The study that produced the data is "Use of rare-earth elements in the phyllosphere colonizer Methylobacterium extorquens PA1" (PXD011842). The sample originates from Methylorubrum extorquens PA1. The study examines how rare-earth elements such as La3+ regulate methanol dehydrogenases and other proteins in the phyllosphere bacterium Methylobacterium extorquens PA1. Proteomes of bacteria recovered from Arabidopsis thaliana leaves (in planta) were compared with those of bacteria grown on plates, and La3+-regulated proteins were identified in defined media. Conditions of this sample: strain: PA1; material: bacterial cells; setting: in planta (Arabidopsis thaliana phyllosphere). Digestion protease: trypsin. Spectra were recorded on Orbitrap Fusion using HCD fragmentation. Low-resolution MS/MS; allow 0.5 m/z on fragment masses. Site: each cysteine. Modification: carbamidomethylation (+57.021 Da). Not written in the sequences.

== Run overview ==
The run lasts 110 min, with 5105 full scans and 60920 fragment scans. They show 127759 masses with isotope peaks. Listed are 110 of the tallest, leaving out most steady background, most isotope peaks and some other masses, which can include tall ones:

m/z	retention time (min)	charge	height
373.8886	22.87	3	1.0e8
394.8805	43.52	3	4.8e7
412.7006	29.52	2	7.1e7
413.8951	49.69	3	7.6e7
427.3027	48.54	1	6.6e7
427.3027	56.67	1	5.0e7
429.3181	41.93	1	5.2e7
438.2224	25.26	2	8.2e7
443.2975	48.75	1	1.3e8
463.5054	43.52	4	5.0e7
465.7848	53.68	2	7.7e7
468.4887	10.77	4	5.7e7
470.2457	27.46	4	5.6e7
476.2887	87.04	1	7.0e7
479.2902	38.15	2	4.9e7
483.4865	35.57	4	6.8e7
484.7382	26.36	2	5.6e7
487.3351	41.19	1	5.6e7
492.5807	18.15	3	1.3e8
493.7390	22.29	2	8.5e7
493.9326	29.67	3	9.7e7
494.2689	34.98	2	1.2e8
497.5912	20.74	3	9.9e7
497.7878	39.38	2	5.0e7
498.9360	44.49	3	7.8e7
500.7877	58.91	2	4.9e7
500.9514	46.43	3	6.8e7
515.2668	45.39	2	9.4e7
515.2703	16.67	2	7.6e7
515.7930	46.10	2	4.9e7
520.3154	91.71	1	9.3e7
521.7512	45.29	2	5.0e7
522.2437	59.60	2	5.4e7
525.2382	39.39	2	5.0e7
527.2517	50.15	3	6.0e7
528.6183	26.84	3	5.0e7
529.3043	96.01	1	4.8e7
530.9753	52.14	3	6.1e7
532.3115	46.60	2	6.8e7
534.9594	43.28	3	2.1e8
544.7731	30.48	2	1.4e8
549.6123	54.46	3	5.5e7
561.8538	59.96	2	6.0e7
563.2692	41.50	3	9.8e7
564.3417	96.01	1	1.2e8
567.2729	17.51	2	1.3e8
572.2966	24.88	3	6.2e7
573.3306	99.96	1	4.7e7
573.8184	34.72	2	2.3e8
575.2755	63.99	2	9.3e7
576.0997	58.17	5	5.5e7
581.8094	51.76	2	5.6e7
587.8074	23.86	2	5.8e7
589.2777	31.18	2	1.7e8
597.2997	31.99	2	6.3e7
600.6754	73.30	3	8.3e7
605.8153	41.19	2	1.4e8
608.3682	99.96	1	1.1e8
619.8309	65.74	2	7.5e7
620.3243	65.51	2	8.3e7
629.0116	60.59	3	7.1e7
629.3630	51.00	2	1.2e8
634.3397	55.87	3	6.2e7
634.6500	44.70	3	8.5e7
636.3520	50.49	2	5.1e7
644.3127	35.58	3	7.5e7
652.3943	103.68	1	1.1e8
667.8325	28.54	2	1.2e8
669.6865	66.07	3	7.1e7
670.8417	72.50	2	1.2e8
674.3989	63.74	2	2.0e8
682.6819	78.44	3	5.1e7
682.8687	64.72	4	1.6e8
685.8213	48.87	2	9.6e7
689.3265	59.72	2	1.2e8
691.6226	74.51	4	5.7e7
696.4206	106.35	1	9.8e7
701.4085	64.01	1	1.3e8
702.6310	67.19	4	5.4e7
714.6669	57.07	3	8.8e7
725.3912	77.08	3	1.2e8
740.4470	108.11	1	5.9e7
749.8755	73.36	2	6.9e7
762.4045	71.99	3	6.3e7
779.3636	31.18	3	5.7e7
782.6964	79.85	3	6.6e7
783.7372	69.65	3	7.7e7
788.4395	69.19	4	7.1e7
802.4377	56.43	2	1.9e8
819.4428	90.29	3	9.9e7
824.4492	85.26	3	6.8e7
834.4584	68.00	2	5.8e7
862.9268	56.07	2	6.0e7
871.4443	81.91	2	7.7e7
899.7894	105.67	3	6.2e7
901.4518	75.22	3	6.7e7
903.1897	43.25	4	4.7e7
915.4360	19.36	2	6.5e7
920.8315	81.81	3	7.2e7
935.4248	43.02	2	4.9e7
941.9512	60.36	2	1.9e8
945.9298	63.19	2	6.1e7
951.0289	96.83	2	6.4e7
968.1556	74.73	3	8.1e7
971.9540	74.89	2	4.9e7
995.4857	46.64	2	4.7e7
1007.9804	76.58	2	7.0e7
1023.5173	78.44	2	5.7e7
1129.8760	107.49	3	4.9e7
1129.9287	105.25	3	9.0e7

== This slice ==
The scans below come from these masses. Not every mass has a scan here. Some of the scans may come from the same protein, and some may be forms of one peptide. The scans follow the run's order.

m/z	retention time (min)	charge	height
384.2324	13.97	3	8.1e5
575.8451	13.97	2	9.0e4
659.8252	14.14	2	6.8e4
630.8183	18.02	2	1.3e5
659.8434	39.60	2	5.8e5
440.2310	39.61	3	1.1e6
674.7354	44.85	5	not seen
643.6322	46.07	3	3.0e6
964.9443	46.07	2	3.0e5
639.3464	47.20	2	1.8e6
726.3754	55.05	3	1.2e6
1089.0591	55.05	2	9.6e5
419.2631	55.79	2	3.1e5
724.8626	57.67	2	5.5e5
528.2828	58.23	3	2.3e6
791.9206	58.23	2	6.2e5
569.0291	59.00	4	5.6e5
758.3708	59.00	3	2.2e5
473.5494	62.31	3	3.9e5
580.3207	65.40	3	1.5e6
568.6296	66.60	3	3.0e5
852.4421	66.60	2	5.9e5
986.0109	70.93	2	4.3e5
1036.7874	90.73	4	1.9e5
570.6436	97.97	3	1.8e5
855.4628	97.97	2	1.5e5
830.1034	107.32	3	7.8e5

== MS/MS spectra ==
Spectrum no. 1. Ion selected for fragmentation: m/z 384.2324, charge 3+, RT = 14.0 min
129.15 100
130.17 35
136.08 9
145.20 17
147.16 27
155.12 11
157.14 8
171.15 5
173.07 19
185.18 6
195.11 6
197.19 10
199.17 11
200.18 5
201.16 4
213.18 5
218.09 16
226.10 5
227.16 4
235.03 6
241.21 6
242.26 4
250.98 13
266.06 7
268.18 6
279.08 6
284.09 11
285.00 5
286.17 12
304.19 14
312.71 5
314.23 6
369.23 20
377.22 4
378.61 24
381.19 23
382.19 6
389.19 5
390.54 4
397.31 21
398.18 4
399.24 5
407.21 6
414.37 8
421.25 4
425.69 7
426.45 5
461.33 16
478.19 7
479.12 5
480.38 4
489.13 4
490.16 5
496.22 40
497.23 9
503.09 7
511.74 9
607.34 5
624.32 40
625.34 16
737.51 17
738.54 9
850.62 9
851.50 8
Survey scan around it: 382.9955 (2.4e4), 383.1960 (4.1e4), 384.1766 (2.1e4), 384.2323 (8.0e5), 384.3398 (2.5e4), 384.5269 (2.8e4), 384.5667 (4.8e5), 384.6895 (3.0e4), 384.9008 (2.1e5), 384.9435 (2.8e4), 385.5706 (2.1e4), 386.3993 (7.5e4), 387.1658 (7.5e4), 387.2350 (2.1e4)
Peak labels: {"y_1": 147.16, "y_2": 218.09, "y_3": 381.19, "y_4": 496.22, "y_5": 624.32, "y_5^2": 312.71, "y_6": 737.51, "y_6^2": 369.23, "y_7": 850.62, "y_7^2": 425.69, "y_8^2": 461.33, "y_9^2": 511.74, "b_4": 414.37, "y_1-H2O": 129.15, "y_4-H2O": 478.19, "y_5-NH3": 607.34, "b_4-NH3": 397.31, "b_3-NH3 or y_7^3": 284.09, "prec-H2O^3": 378.61, "imm Y": 136.08, "y_3+i": 382.19, "b_4-NH3+i": 398.18, "y_4+i": 497.23, "y_5+i": 625.34, "y_6+i": 738.54}
Match: KTALIKDYAK 0.99
Source protein: Small ribosomal subunit protein uS15 (rpsO, A9W8P9, Methylorubrum extorquens)

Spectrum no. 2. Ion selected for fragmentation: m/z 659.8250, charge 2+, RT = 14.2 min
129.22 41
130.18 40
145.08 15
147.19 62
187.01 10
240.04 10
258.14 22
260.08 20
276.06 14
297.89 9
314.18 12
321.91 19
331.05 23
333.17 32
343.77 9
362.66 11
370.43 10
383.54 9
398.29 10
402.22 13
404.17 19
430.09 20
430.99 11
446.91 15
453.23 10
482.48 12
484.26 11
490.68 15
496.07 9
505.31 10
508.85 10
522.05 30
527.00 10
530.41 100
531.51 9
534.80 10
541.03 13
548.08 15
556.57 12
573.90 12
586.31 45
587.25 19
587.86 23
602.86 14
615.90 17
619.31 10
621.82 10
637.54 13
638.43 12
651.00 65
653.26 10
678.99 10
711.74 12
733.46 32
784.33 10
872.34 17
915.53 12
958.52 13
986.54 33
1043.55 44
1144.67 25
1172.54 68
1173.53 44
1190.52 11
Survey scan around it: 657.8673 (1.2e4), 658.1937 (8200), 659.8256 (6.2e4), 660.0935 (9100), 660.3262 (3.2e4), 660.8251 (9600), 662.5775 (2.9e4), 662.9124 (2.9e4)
Peak labels: {"y_1": 147.19, "y_2": 276.06, "y_3": 333.17, "y_4": 404.17, "y_5": 505.31, "y_7": 733.46, "y_10^2": 530.41, "y_11^2": 587.86, "b_2": 145.08, "b_3": 260.08, "b_4": 331.05, "b_5": 430.09, "b_6": 586.31, "b_9": 915.53, "b_10": 986.54, "b_11": 1043.55, "b_12": 1172.54, "y_2-H2O": 258.14, "y_6-NH3": 619.31, "a_5": 402.22, "a_10": 958.52, "prec-H2O^2": 651.00, "b_6+i": 587.25, "b_12+i": 1173.53}
Match: SGDAVRPMTAGEK 0.99
Source protein: MFS transporter (BK022_01550, A0A1S1P8S3, Methylorubrum extorquens)

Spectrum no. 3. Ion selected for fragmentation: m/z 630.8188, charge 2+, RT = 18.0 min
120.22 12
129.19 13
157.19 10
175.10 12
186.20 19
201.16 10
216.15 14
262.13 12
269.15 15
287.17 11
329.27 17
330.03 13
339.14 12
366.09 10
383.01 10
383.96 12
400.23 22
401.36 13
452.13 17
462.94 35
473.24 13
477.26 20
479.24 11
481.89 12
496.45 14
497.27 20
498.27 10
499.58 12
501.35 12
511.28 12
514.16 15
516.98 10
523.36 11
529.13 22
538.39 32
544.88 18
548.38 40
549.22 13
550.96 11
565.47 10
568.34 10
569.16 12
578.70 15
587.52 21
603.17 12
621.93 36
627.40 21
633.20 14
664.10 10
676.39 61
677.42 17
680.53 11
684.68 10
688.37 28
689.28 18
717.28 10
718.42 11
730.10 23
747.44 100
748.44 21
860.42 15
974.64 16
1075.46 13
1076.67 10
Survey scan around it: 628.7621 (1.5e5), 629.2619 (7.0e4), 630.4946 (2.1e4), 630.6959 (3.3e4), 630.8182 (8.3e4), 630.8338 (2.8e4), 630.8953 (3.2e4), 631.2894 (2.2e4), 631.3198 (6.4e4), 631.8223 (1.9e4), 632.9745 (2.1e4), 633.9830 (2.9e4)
Peak labels: {"y_1": 175.10, "y_2": 262.13, "y_4": 477.26, "y_5": 548.38, "y_6": 676.39, "y_7": 747.44, "y_8": 860.42, "y_9": 974.64, "y_10": 1075.46, "y_10^2": 538.39, "b_2": 186.20, "b_3": 287.17, "b_5": 514.16, "y_1-H2O": 157.19, "b_3-H2O": 269.15, "b_5-H2O": 496.45, "b_5-NH3": 497.27, "b_6-NH3": 568.34, "prec-H2O^2": 621.93, "y_5+i": 549.22, "y_6+i": 677.42, "y_7+i": 748.44}
Match: ANTNLAQATNSR 0.99
Source protein: Efflux RND transporter periplasmic adaptor subunit (KEC54_21755, A0AAX3WEU9, Methylorubrum extorquens)

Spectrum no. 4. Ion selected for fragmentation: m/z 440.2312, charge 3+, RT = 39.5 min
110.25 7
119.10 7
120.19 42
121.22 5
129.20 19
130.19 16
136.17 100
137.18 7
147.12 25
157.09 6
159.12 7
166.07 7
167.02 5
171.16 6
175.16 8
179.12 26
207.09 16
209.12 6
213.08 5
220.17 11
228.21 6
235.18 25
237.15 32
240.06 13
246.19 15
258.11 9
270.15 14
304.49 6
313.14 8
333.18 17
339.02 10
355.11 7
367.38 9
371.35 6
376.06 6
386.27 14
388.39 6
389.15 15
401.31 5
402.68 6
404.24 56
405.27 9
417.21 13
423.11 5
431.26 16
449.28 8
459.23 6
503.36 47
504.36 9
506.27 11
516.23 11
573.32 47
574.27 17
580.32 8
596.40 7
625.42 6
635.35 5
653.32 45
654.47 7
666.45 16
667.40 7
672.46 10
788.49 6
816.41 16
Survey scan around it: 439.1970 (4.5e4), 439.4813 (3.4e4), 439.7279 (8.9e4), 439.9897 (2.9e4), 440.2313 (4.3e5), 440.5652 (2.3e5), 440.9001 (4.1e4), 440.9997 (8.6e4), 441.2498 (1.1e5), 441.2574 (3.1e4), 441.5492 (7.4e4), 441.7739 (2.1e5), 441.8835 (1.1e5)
Peak labels: {"y_1": 147.12, "y_2": 246.19, "y_3": 333.18, "y_4": 404.24, "y_5": 503.36, "y_6": 666.45, "b_2": 237.15, "b_2^2": 119.10, "b_5": 506.27, "b_6": 653.32, "b_7": 816.41, "y_1-H2O": 129.20, "y_2-H2O": 228.21, "y_4-H2O": 386.27, "b_4-H2O": 431.26, "a_2": 209.12, "b_4 or b_8-H2O^2": 449.28, "imm F": 120.19, "imm Y": 136.17, "y_4+i": 405.27, "y_5+i": 504.36, "b_6+i": 654.47, "y_6+i": 667.40}
Match: VHPDGFYVASVK 0.99
Source protein: 1,4-alpha-glucan branching enzyme GlgB (glgB, A0A2N9AQP5, Methylorubrum extorquens)

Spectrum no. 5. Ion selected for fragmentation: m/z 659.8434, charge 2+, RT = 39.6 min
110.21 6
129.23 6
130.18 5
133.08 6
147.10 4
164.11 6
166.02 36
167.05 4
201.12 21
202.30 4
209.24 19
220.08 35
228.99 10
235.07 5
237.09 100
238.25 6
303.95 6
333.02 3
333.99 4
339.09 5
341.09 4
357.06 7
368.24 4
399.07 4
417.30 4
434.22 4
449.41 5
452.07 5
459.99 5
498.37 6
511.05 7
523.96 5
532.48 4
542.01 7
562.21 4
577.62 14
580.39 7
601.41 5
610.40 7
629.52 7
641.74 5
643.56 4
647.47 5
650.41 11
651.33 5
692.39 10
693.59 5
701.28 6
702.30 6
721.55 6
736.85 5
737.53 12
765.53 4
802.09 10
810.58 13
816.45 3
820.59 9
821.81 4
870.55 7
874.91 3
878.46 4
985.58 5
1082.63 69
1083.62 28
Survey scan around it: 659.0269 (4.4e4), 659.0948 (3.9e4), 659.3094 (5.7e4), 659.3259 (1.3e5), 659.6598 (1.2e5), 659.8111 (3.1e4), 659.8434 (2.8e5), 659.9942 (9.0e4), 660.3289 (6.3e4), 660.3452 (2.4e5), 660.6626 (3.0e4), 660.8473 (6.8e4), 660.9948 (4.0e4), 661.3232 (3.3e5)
The same neutral mass as scan 4, in a different charge state and at about the same time. Shared peaks include that scan's b_2, b_7 and y_1.
Peak labels: {"y_1": 147.10, "y_8": 870.55, "y_9": 985.58, "y_10": 1082.63, "b_2": 237.09, "b_4": 449.41, "b_7": 816.45, "y_1-H2O": 129.23, "a_2": 209.24, "imm H": 110.21, "y_10+i": 1083.62}
Match: VHPDGFYVASVK 0.98
Source protein: 1,4-alpha-glucan branching enzyme GlgB (glgB, A0A2N9AQP5, Methylorubrum extorquens)

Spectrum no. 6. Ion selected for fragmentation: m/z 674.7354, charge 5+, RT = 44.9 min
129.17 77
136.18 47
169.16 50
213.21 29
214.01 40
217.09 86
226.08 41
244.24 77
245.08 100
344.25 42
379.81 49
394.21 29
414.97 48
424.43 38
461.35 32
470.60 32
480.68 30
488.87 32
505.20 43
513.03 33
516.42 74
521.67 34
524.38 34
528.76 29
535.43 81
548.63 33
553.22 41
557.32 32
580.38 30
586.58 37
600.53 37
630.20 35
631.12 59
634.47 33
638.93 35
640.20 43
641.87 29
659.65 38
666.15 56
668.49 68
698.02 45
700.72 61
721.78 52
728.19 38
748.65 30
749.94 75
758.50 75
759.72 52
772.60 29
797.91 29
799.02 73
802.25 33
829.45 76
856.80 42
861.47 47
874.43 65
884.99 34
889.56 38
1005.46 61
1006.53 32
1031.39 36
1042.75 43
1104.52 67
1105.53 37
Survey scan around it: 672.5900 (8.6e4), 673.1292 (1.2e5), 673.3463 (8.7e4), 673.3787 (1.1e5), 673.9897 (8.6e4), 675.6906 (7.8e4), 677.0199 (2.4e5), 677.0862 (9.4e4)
Peak labels: no ion series assigned
Match: no confident match

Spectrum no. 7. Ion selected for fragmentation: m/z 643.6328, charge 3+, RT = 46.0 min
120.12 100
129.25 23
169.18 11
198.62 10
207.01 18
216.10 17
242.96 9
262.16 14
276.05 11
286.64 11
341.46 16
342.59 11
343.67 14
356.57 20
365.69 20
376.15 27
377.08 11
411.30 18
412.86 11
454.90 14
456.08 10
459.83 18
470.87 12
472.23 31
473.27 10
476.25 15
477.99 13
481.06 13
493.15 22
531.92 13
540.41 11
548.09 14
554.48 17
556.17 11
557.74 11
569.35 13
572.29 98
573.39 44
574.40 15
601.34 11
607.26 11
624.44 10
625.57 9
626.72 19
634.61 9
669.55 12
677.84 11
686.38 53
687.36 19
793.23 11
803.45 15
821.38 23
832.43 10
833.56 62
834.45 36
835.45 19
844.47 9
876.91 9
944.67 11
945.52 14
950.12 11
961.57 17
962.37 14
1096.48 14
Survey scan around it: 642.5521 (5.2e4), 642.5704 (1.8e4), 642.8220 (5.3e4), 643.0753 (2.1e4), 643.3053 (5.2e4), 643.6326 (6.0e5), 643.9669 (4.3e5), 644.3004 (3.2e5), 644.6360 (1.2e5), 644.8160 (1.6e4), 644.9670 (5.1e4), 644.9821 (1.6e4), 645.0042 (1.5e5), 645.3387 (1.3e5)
Peak labels: {"y_4": 376.15, "y_6": 572.29, "y_7": 686.38, "y_8": 833.56, "y_9": 961.57, "b_2": 216.10, "b_7": 821.38, "b_7^2": 411.30, "b_9": 1096.48, "b_5-H2O": 556.17, "y_14^2 or a_7": 793.23, "imm F": 120.12, "y_6+i": 573.39, "y_7+i": 687.36, "y_8+i": 834.45}
Match: TNKDDCSFQFNPVGTAK 0.99
Source protein: MFS transporter (BK022_01550, A0A1S1P8S3, Methylorubrum extorquens)

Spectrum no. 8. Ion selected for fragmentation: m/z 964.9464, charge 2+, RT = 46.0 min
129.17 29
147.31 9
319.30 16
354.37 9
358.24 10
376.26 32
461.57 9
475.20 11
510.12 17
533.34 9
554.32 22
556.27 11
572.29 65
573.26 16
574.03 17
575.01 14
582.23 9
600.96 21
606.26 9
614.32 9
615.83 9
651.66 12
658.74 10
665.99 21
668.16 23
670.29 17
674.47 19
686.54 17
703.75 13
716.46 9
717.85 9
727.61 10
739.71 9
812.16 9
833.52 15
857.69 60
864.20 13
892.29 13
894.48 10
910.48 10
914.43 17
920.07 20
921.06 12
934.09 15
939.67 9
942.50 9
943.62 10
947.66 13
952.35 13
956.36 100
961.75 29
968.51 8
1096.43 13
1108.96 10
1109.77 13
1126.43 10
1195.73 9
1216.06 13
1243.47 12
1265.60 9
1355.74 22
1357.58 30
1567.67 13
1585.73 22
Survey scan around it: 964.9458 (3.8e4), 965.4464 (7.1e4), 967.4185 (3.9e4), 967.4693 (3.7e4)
The same neutral mass as scan 7, at another charge and at about the same time. Recurring here: that scan's b_9, y_4, y_6, y_7 and y_8.
Peak labels: {"y_1": 147.31, "y_3": 319.30, "y_4": 376.26, "y_5": 475.20, "y_6": 572.29, "y_7": 686.54, "y_8": 833.52, "y_11": 1195.73, "y_12": 1355.74, "y_14": 1585.73, "y_15^2": 857.69, "y_16^2": 914.43, "b_8": 968.51, "b_9": 1096.43, "b_10": 1243.47, "b_11": 1357.58, "y_1-H2O": 129.17, "y_4-H2O": 358.24, "b_5-H2O": 556.27, "prec-H2O^2": 956.36, "y_6+i": 573.26}
Match: TNKDDCSFQFNPVGTAK 0.99
Source protein: MFS transporter (BK022_01550, A0A1S1P8S3, Methylorubrum extorquens)

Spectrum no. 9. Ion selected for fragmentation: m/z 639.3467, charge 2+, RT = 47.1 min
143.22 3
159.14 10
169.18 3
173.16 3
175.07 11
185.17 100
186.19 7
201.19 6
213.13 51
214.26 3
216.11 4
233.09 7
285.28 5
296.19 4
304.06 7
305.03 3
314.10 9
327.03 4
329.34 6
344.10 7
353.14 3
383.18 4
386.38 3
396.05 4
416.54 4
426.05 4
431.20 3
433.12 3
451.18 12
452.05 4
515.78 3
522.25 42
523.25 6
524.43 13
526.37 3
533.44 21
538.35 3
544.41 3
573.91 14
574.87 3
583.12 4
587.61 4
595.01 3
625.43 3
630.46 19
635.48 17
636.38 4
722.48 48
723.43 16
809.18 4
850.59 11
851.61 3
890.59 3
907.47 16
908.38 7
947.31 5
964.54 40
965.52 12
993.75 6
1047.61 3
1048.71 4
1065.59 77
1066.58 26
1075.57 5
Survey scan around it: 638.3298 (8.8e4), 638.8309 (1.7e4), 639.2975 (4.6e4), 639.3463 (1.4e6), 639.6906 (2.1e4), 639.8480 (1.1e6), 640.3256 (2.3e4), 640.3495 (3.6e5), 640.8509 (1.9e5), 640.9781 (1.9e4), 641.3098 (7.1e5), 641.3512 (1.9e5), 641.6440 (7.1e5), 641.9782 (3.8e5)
Peak labels: {"y_1": 175.07, "y_2": 304.06, "y_3": 451.18, "y_4": 522.25, "y_5": 635.48, "y_6": 722.48, "y_7": 850.59, "y_8": 907.47, "y_9": 964.54, "y_10": 1065.59, "y_10^2": 533.44, "b_2": 213.13, "b_3": 314.10, "y_3-H2O": 433.12, "y_10-H2O": 1047.61, "y_10-H2O^2": 524.43, "y_11-H2O^2": 573.91, "b_3-H2O": 296.19, "b_4-H2O": 353.14, "b_6-H2O": 538.35, "b_7-H2O": 625.43, "a_2": 185.17, "a_11": 1075.57, "prec-H2O^2": 630.46, "y_3+i": 452.05, "y_4+i": 523.25, "y_5+i": 636.38, "y_6+i": 723.43, "y_7+i": 851.61, "y_8+i": 908.38, "y_9+i": 965.52, "y_10+i": 1066.58}
Match: LVTGGQSIAFER 0.99
Source protein: 1,4-alpha-glucan branching enzyme GlgB (glgB, A0A2N9AQP5, Methylorubrum extorquens)

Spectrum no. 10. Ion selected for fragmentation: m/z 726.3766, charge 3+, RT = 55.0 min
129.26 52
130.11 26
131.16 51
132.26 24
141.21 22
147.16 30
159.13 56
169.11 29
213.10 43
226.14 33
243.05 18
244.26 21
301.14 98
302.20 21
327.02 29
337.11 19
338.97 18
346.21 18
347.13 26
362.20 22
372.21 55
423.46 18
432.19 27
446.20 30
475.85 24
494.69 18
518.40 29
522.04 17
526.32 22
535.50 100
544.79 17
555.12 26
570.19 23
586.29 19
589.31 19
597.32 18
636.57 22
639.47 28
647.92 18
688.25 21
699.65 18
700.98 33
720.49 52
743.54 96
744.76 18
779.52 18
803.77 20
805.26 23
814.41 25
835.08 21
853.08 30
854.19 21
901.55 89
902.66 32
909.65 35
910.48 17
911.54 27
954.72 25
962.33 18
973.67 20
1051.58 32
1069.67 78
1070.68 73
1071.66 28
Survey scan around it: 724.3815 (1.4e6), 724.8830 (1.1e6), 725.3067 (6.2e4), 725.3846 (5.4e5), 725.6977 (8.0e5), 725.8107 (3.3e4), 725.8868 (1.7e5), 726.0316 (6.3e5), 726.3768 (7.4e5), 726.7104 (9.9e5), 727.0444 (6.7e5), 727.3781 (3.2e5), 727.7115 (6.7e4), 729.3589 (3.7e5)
Peak labels: {"y_1": 147.16, "y_3": 347.13, "y_4": 446.20, "y_7": 743.54, "y_9": 901.55, "y_11": 1069.67, "y_11^2": 535.50, "b_2": 159.13, "b_4": 372.21, "b_10^2": 555.12, "b_2-H2O": 141.21, "a_2": 131.16, "prec-H2O^3": 720.49, "y_9+i": 902.66}
Match: SAVNYTTENQPAGTPTVVSIK 0.99
Source protein: MFS transporter (BK022_01550, A0A1S1P8S3, Methylorubrum extorquens)

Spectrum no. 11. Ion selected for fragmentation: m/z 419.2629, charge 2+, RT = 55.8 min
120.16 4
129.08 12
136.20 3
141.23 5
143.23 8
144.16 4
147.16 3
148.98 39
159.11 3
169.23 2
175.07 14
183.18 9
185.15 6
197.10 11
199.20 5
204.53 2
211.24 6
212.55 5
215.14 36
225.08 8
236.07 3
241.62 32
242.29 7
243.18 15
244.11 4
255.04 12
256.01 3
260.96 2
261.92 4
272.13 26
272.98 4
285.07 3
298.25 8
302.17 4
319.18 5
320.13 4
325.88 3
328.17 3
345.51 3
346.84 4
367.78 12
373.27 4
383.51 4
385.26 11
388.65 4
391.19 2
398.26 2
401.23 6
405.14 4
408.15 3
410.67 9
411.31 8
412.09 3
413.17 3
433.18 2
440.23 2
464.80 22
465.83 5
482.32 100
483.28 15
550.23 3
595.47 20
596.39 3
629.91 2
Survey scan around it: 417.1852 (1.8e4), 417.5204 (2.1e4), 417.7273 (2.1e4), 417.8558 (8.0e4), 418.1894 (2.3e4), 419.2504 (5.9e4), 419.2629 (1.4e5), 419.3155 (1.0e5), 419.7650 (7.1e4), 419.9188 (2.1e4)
Peak labels: {"y_1": 175.07, "y_2": 272.13, "y_3": 385.26, "y_4": 482.32, "y_4^2": 241.62, "y_5": 595.47, "b_2": 243.18, "b_2-H2O": 225.08, "a_2": 215.14, "a_3": 328.17, "y_4+i": 483.28, "y_5+i": 596.39}
Match: EILPLPR 0.98
Source protein: CheW-like domain-containing protein (TK0001_2947, A0A2N9AQG9, Methylorubrum extorquens)

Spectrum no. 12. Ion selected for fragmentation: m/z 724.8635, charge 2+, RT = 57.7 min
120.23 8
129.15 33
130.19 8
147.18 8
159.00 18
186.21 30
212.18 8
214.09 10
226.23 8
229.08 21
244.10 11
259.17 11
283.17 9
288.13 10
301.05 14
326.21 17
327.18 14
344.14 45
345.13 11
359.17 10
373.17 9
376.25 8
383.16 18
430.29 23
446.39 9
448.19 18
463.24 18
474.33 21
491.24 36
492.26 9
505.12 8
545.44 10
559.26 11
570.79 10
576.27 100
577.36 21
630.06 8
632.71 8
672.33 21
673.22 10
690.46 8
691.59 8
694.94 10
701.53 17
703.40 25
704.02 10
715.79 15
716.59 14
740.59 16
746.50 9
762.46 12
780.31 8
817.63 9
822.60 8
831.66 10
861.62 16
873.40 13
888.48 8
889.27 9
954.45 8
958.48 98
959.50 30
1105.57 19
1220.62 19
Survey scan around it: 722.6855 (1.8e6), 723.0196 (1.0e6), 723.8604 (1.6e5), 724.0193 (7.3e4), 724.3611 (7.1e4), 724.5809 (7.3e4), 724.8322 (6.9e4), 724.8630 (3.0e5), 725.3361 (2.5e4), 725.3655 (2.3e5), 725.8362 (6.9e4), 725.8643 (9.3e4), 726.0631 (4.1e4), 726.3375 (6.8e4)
Peak labels: {"y_1": 147.18, "y_5": 576.27, "y_7": 762.46, "y_9": 958.48, "y_10": 1105.57, "y_11": 1220.62, "b_2": 229.08, "b_3": 344.14, "b_4": 491.24, "b_8": 873.40, "y_1-H2O": 129.15, "y_5-NH3": 559.26, "b_2-NH3": 212.18, "b_3-H2O": 326.21, "a_4": 463.24, "prec-H2O^2": 715.79, "imm F": 120.23, "b_4+i": 492.26, "y_5+i": 577.36, "y_9+i": 959.50}
Match: [+43.0058]-GKDFPVADPNFAK 0.90
Source protein: MFS transporter (BK022_01550, A0A1S1P8S3, Methylorubrum extorquens)

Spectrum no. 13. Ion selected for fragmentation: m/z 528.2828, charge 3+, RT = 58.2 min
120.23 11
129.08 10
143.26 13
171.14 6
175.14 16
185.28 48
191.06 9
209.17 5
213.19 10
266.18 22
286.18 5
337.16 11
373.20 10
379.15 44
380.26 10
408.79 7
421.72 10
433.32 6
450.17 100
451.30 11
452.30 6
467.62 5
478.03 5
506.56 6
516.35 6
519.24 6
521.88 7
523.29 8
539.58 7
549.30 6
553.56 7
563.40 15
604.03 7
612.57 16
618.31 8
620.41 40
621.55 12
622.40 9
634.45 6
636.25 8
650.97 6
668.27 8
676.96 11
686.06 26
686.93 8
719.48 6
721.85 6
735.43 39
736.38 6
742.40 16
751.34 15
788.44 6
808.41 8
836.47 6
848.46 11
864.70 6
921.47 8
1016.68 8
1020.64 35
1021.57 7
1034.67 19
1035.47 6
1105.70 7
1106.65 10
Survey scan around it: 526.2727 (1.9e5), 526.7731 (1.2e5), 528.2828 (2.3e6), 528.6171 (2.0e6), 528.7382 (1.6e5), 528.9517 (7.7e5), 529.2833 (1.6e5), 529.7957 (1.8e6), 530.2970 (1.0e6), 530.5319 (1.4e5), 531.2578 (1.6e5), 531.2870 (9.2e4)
Peak labels: {"y_1": 175.14, "y_3": 379.15, "y_4": 450.17, "y_5": 563.40, "y_6": 620.41, "y_10": 1034.67, "y_11": 1105.70, "y_11^2": 553.56, "y_14^2": 686.06, "y_15^2": 742.40, "b_2": 213.19, "b_6": 549.30, "b_11": 1020.64, "y_14-H2O^2": 676.96, "a_2": 185.28, "y_7 or b_8": 735.43, "y_8 or b_9": 848.46, "imm F": 120.23, "y_3+i": 380.26, "y_4+i": 451.30, "y_6+i": 621.55, "b_11+i": 1021.57, "y_10+i": 1035.47}
Match: VLGAHAGELDGIAGFR 0.99
Source protein: 1,4-alpha-glucan branching enzyme GlgB (glgB, A0A2N9AQP5, Methylorubrum extorquens)

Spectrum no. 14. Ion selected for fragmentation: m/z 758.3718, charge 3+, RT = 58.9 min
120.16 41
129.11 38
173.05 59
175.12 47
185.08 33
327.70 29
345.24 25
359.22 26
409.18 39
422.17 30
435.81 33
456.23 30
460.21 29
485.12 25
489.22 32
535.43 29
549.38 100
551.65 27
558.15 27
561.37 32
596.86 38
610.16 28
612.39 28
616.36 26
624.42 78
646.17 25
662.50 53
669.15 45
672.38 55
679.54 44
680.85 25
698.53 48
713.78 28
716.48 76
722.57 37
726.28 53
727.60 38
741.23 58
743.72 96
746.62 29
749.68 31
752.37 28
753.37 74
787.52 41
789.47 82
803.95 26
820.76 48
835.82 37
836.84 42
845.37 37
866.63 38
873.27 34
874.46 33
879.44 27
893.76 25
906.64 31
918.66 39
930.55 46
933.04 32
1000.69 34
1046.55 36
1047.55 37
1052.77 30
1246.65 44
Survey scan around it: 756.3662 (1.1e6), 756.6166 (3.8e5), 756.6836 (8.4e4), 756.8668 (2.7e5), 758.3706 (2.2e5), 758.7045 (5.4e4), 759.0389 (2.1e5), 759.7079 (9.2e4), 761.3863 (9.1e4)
Peak labels: {"y_1": 175.12, "y_3": 345.24, "y_4": 460.21, "y_7": 789.47, "y_9": 1046.55, "y_11": 1246.65, "y_12^2": 672.38, "y_17^2": 933.04, "b_3": 409.18, "b_5": 669.15, "b_6": 726.28, "b_7": 873.27, "b_8": 930.55, "b_10^2": 558.15, "a_1": 129.11, "prec-H2O^3": 752.37, "imm F": 120.16}
Match: RHDPYGFGPSLEQSEIDGLR 0.99
Source protein: 1,4-alpha-glucan branching enzyme GlgB (glgB, A0A2N9AQP5, Methylorubrum extorquens)

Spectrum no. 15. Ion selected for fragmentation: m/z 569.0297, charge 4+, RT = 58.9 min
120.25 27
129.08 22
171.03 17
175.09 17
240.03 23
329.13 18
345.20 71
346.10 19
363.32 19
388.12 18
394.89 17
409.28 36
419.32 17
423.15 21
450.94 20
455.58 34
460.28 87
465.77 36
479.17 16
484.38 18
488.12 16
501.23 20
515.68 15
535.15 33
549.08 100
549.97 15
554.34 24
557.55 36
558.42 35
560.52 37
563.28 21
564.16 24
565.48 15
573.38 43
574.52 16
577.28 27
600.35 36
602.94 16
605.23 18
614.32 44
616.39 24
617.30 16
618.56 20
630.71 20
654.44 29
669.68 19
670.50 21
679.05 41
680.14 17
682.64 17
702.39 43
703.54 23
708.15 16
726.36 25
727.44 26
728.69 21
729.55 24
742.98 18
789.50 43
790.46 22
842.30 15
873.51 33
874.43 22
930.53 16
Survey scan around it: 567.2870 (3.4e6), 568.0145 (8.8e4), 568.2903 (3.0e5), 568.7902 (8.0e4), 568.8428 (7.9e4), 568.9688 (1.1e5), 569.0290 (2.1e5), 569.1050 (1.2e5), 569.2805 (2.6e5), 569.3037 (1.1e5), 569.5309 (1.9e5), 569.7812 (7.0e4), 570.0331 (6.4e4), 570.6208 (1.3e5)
Same neutral mass as scan 14, in a different charge state and at about the same time. Recurring here: scan 14's b_3, b_6, b_7, b_8, y_1, y_3, y_4 and y_7.
Peak labels: {"y_1": 175.09, "y_3": 345.20, "y_4": 460.28, "y_5": 573.38, "y_6": 702.39, "y_7": 789.50, "b_3": 409.28, "b_6": 726.36, "b_7": 873.51, "b_8": 930.53, "b_8^2": 465.77, "b_10^2": 557.55, "b_11^2": 614.32, "b_12^2": 679.05, "b_13^2": 742.98, "a_1": 129.08, "imm F": 120.25, "y_5+i": 574.52, "y_6+i": 703.54, "y_7+i": 790.46, "b_7+i": 874.43}
Match: RHDPYGFGPSLEQSEIDGLR 0.99
Source protein: 1,4-alpha-glucan branching enzyme GlgB (glgB, A0A2N9AQP5, Methylorubrum extorquens)

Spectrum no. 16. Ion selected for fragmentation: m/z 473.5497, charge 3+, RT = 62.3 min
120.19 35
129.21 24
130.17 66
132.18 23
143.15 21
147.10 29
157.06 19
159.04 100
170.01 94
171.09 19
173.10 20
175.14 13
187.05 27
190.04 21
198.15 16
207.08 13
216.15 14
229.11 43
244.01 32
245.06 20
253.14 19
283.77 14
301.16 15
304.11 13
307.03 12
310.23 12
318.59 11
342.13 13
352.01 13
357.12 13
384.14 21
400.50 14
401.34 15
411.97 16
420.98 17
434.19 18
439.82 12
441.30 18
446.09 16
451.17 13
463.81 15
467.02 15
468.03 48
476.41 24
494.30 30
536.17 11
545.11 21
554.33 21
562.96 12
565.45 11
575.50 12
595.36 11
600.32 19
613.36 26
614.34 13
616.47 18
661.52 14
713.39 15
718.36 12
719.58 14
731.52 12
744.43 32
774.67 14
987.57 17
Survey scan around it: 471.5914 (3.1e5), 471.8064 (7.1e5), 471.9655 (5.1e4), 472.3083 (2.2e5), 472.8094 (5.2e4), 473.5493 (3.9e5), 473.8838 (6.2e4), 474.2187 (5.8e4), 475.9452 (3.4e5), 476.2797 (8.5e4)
Peak labels: {"y_1": 147.10, "y_4": 476.41, "y_5": 613.36, "y_6": 744.43, "y_8": 987.57, "y_8^2": 494.30, "b_2": 301.16, "y_1-H2O": 129.21, "prec-H2O^3": 468.03, "imm W": 159.04, "y_5+i": 614.34}
Match: WNMGWMHDTLK 0.99
Source protein: 1,4-alpha-glucan branching enzyme GlgB (glgB, A0A2N9AQP5, Methylorubrum extorquens)

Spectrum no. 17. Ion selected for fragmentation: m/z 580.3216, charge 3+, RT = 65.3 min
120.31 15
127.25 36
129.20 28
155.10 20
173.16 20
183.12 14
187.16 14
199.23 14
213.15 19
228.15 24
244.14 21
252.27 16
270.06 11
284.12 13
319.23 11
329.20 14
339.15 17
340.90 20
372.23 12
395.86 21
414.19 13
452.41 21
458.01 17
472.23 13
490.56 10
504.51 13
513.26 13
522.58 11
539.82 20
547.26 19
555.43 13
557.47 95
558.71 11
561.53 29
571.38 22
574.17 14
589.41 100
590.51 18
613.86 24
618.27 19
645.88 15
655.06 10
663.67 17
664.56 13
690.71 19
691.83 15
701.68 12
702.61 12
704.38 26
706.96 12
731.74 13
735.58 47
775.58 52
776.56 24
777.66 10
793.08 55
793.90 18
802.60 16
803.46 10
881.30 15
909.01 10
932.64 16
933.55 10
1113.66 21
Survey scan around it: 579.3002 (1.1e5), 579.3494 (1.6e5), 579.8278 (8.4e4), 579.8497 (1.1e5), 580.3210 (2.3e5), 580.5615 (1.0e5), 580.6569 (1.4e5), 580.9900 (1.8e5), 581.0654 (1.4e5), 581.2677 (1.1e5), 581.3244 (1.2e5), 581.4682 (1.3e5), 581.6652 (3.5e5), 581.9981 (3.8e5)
Peak labels: {"y_5": 589.41, "y_6": 704.38, "y_7": 775.58, "y_8^2": 452.41, "y_10": 1113.66, "y_10^2": 557.47, "y_10^3": 372.23, "y_11^2": 613.86, "y_12^2": 663.67, "y_13^2": 706.96, "y_14^2": 735.58, "y_15^2": 793.08, "b_2": 155.10, "b_3": 270.06, "b_5": 414.19, "b_6": 513.26, "y_5-H2O": 571.38, "a_2": 127.25, "y_5+i": 590.51, "y_7+i": 776.56}
Match: GPDGSVLPLKADPVAFR 0.99
Source protein: 1,4-alpha-glucan branching enzyme GlgB (glgB, A0A2N9AQP5, Methylorubrum extorquens)

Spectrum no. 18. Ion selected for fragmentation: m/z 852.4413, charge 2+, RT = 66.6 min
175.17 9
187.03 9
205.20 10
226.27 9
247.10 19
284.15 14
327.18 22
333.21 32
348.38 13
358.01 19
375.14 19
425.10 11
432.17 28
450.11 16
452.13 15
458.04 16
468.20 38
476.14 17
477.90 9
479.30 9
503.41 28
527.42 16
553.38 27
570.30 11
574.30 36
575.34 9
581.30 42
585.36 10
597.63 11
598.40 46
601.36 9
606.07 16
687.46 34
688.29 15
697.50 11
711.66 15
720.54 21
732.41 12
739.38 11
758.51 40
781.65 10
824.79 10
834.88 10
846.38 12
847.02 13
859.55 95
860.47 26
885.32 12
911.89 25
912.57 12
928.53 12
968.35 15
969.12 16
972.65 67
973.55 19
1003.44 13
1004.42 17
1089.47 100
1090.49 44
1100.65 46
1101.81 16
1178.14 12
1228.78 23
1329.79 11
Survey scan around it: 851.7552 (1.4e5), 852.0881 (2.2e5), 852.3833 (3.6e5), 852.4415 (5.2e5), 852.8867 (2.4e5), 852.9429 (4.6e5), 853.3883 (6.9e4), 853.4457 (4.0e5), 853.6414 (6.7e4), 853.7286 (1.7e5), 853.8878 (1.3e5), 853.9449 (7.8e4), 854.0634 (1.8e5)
Peak labels: {"y_1": 175.17, "y_3": 333.21, "y_4": 432.17, "y_5": 503.41, "y_6": 574.30, "y_7": 687.46, "y_8": 758.51, "y_9": 859.55, "y_10": 972.65, "y_11": 1100.65, "y_12": 1228.78, "y_13": 1329.79, "b_2": 247.10, "b_3": 375.14, "b_4": 476.14, "b_6": 732.41, "b_8-H2O": 928.53, "y_6+i": 575.34, "y_7+i": 688.29, "y_9+i": 860.47, "y_10+i": 973.55, "y_11+i": 1101.81}
Match: MDQTQQLTALAAVSAR 0.99
Source protein: Uncharacterized protein (BK022_04880, A0A1S1P8M5, Methylorubrum extorquens)

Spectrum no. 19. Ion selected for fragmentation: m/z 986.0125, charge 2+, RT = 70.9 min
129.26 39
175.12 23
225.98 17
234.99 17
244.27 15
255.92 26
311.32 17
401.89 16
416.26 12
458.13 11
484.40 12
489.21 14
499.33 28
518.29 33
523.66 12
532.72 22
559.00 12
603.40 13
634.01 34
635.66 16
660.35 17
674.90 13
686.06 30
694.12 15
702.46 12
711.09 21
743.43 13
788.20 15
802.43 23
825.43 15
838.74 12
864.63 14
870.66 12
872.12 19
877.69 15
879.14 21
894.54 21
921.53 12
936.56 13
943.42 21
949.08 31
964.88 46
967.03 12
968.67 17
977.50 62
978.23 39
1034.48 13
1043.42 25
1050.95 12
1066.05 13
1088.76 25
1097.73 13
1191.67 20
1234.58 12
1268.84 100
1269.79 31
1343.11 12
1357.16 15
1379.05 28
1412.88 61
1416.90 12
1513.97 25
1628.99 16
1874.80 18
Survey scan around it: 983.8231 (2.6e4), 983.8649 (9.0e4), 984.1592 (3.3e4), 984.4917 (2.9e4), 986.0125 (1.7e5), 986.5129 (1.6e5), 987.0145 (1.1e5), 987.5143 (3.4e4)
Peak labels: {"y_1": 175.12, "y_4": 518.29, "y_6": 702.46, "y_8": 943.42, "y_11": 1268.84, "y_13": 1412.88, "y_14": 1513.97, "y_15": 1628.99, "y_16^2": 879.14, "b_4": 458.13, "prec-H2O^2": 977.50}
Match: [+43.0058]-GNKDTGSPEVQIAILTER 0.80
Source protein: Small ribosomal subunit protein uS15 (rpsO, A9W8P9, Methylorubrum extorquens), if the peptide is right

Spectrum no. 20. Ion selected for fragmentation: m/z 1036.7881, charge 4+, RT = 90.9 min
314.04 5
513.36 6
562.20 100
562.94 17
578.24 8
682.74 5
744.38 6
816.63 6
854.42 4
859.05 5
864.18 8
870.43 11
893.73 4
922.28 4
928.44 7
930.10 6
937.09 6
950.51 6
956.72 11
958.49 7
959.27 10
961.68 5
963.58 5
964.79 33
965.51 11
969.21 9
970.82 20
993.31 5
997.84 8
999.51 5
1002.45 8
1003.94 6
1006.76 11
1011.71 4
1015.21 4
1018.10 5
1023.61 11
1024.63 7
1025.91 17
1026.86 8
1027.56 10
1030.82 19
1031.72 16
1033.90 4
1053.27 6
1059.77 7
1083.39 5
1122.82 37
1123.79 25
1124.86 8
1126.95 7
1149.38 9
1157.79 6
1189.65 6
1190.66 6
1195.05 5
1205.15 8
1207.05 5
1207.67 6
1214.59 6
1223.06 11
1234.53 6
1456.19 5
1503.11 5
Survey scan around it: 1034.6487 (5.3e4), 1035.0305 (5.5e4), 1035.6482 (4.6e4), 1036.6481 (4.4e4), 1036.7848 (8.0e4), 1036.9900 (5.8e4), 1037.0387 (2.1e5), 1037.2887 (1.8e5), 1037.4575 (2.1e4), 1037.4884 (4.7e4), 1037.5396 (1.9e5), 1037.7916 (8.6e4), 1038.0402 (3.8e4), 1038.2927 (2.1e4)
Peak labels: {"y_9": 1025.91, "y_10": 1122.82, "y_10^2": 562.20, "y_35^3": 1223.06, "b_6": 578.24, "b_21^2": 1023.61, "b_26^3": 870.43, "b_29^3": 970.82, "b_29-H2O^3": 964.79, "y_9+i": 1026.86, "y_10+i": 1123.79}
Match: YGGSNVGNMGGVQSQAEQSHGQPHSLSLTLPPLSTLILIR 0.90
Source protein: 1,4-alpha-glucan branching enzyme GlgB (glgB, A0A2N9AQP5, Methylorubrum extorquens)

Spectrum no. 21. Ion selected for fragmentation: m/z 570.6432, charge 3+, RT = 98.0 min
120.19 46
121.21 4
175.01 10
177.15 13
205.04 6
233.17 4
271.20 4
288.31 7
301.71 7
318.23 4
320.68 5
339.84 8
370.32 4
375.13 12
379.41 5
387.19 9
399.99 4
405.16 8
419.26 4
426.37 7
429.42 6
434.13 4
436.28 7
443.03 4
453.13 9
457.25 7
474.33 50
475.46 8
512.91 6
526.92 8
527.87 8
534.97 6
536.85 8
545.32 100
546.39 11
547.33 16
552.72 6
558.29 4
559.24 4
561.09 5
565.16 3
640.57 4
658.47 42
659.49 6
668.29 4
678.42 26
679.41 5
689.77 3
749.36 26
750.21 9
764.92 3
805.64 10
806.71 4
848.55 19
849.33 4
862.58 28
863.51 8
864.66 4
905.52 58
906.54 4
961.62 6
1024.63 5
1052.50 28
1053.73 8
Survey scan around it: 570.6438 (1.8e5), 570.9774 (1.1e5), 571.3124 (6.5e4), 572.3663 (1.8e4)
Peak labels: {"y_1": 175.01, "y_2": 288.31, "y_3": 387.19, "y_4": 474.33, "y_5": 545.32, "y_6": 658.47, "y_7": 805.64, "y_8": 862.58, "y_9": 961.62, "b_4": 419.26, "b_5": 547.33, "b_6": 678.42, "b_6^2": 339.84, "b_7": 749.36, "b_7^2": 375.13, "b_8": 848.55, "b_9": 905.52, "b_9^2": 453.13, "b_10": 1052.50, "b_10^2": 526.92, "y_2-NH3": 271.20, "y_3-NH3": 370.32, "imm F": 120.19, "y_4+i": 475.46, "y_5+i": 546.39, "y_6+i": 659.49, "b_6+i": 679.41, "b_7+i": 750.21, "y_7+i": 806.71, "y_8+i": 863.51, "b_9+i": 906.54}
Match: [-17.0265]-QVAHQMAVGFLASVLR 0.99
Source protein: Uncharacterized protein (BK022_04880, A0A1S1P8M5, Methylorubrum extorquens)

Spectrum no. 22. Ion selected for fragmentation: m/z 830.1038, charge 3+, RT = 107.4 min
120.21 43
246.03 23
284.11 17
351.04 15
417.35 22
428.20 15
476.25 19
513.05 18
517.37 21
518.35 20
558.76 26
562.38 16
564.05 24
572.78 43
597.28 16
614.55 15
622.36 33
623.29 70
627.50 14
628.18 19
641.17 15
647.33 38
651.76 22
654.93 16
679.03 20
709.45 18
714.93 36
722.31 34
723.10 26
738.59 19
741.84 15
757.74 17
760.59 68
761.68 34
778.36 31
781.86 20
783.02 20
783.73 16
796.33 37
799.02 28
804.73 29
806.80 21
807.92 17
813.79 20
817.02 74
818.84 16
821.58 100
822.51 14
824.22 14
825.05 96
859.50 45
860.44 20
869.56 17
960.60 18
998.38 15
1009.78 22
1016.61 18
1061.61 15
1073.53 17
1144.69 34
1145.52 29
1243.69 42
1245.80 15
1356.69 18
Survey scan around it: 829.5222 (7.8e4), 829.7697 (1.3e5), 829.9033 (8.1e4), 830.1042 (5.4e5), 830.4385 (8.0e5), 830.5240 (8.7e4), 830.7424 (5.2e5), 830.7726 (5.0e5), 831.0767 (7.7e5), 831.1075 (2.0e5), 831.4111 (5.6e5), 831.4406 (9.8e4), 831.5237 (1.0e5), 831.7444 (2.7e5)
Peak labels: {"y_3": 417.35, "y_5": 647.33, "y_6": 760.59, "y_7": 859.50, "y_8": 960.60, "y_9": 1061.61, "y_11": 1245.80, "y_11^2": 623.29, "b_9": 1073.53, "b_10": 1144.69, "b_10^2": 572.78, "b_11": 1243.69, "b_11^2": 622.36, "b_12": 1356.69, "b_12^2": 679.03, "prec-H2O^3": 824.22, "imm F": 120.21, "y_6+i": 761.68, "y_7+i": 860.44, "b_10+i": 1145.52}
Match: DVLFRDDPDAVLATTVLETIER 0.99
Source protein: Uncharacterized protein (BK022_04880, A0A1S1P8M5, Methylorubrum extorquens)

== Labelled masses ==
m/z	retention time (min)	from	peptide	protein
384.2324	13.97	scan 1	KTALIKDYAK	rpsO
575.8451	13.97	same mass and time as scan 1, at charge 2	KTALIKDYAK	rpsO
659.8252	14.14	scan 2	SGDAVRPMTAGEK	MFS transporter (A0A1S1P8S3)
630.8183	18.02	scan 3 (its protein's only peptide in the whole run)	ANTNLAQATNSR	Efflux RND transporter periplasmic adaptor subunit (A0AAX3WEU9) (rests on one peptide)
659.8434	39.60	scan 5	VHPDGFYVASVK	glgB
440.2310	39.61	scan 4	VHPDGFYVASVK	glgB
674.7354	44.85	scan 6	not assigned	-
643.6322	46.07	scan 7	TNKDDCSFQFNPVGTAK	MFS transporter (A0A1S1P8S3)
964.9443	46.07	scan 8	TNKDDCSFQFNPVGTAK	MFS transporter (A0A1S1P8S3)
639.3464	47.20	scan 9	LVTGGQSIAFER	glgB
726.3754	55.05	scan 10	SAVNYTTENQPAGTPTVVSIK	MFS transporter (A0A1S1P8S3)
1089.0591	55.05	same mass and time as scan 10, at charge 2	SAVNYTTENQPAGTPTVVSIK	MFS transporter (A0A1S1P8S3)
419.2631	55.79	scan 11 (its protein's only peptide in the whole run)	EILPLPR	CheW-like domain-containing protein (A0A2N9AQG9) (rests on one peptide)
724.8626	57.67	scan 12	[+43.0058]-GKDFPVADPNFAK	MFS transporter (A0A1S1P8S3)
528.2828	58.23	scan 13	VLGAHAGELDGIAGFR	glgB
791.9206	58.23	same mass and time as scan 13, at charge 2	VLGAHAGELDGIAGFR	glgB
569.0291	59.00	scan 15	RHDPYGFGPSLEQSEIDGLR	glgB
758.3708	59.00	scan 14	RHDPYGFGPSLEQSEIDGLR	glgB
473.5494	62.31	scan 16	WNMGWMHDTLK	glgB
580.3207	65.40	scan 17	GPDGSVLPLKADPVAFR	glgB
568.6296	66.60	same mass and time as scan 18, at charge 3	MDQTQQLTALAAVSAR	Uncharacterized protein (A0A1S1P8M5)
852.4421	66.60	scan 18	MDQTQQLTALAAVSAR	Uncharacterized protein (A0A1S1P8M5)
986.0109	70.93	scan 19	[+43.0058]-GNKDTGSPEVQIAILTER (uncertain)	rpsO, if the peptide is right
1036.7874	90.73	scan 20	YGGSNVGNMGGVQSQAEQSHGQPHSLSLTLPPLSTLILIR	glgB
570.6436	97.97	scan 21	[-17.0265]-QVAHQMAVGFLASVLR	Uncharacterized protein (A0A1S1P8M5)
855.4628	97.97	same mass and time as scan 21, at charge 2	[-17.0265]-QVAHQMAVGFLASVLR	Uncharacterized protein (A0A1S1P8M5)
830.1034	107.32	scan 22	DVLFRDDPDAVLATTVLETIER	Uncharacterized protein (A0A1S1P8M5)

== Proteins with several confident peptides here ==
- Scans 2, 7, 8, 10 and 12: 4 peptides of MFS transporter (BK022_01550, A0A1S1P8S3, Methylorubrum extorquens). These scans cover residues 10-22, 381-397 and 412-445 of its 578 residues.
- Scans 4, 5, 9, 13, 14, 15, 16, 17 and 20: 7 peptides of 1,4-alpha-glucan branching enzyme GlgB (glgB, A0A2N9AQP5, Methylorubrum extorquens). These scans cover residues 103-126, 147-166, 176-191, 246-262, 539-549 and 743-782 of its 784 residues.
- Scans 18, 21 and 22: 3 peptides of Uncharacterized protein (BK022_04880, A0A1S1P8M5, Methylorubrum extorquens). These scans cover residues 1-16, 35-50 and 70-91 of its 102 residues.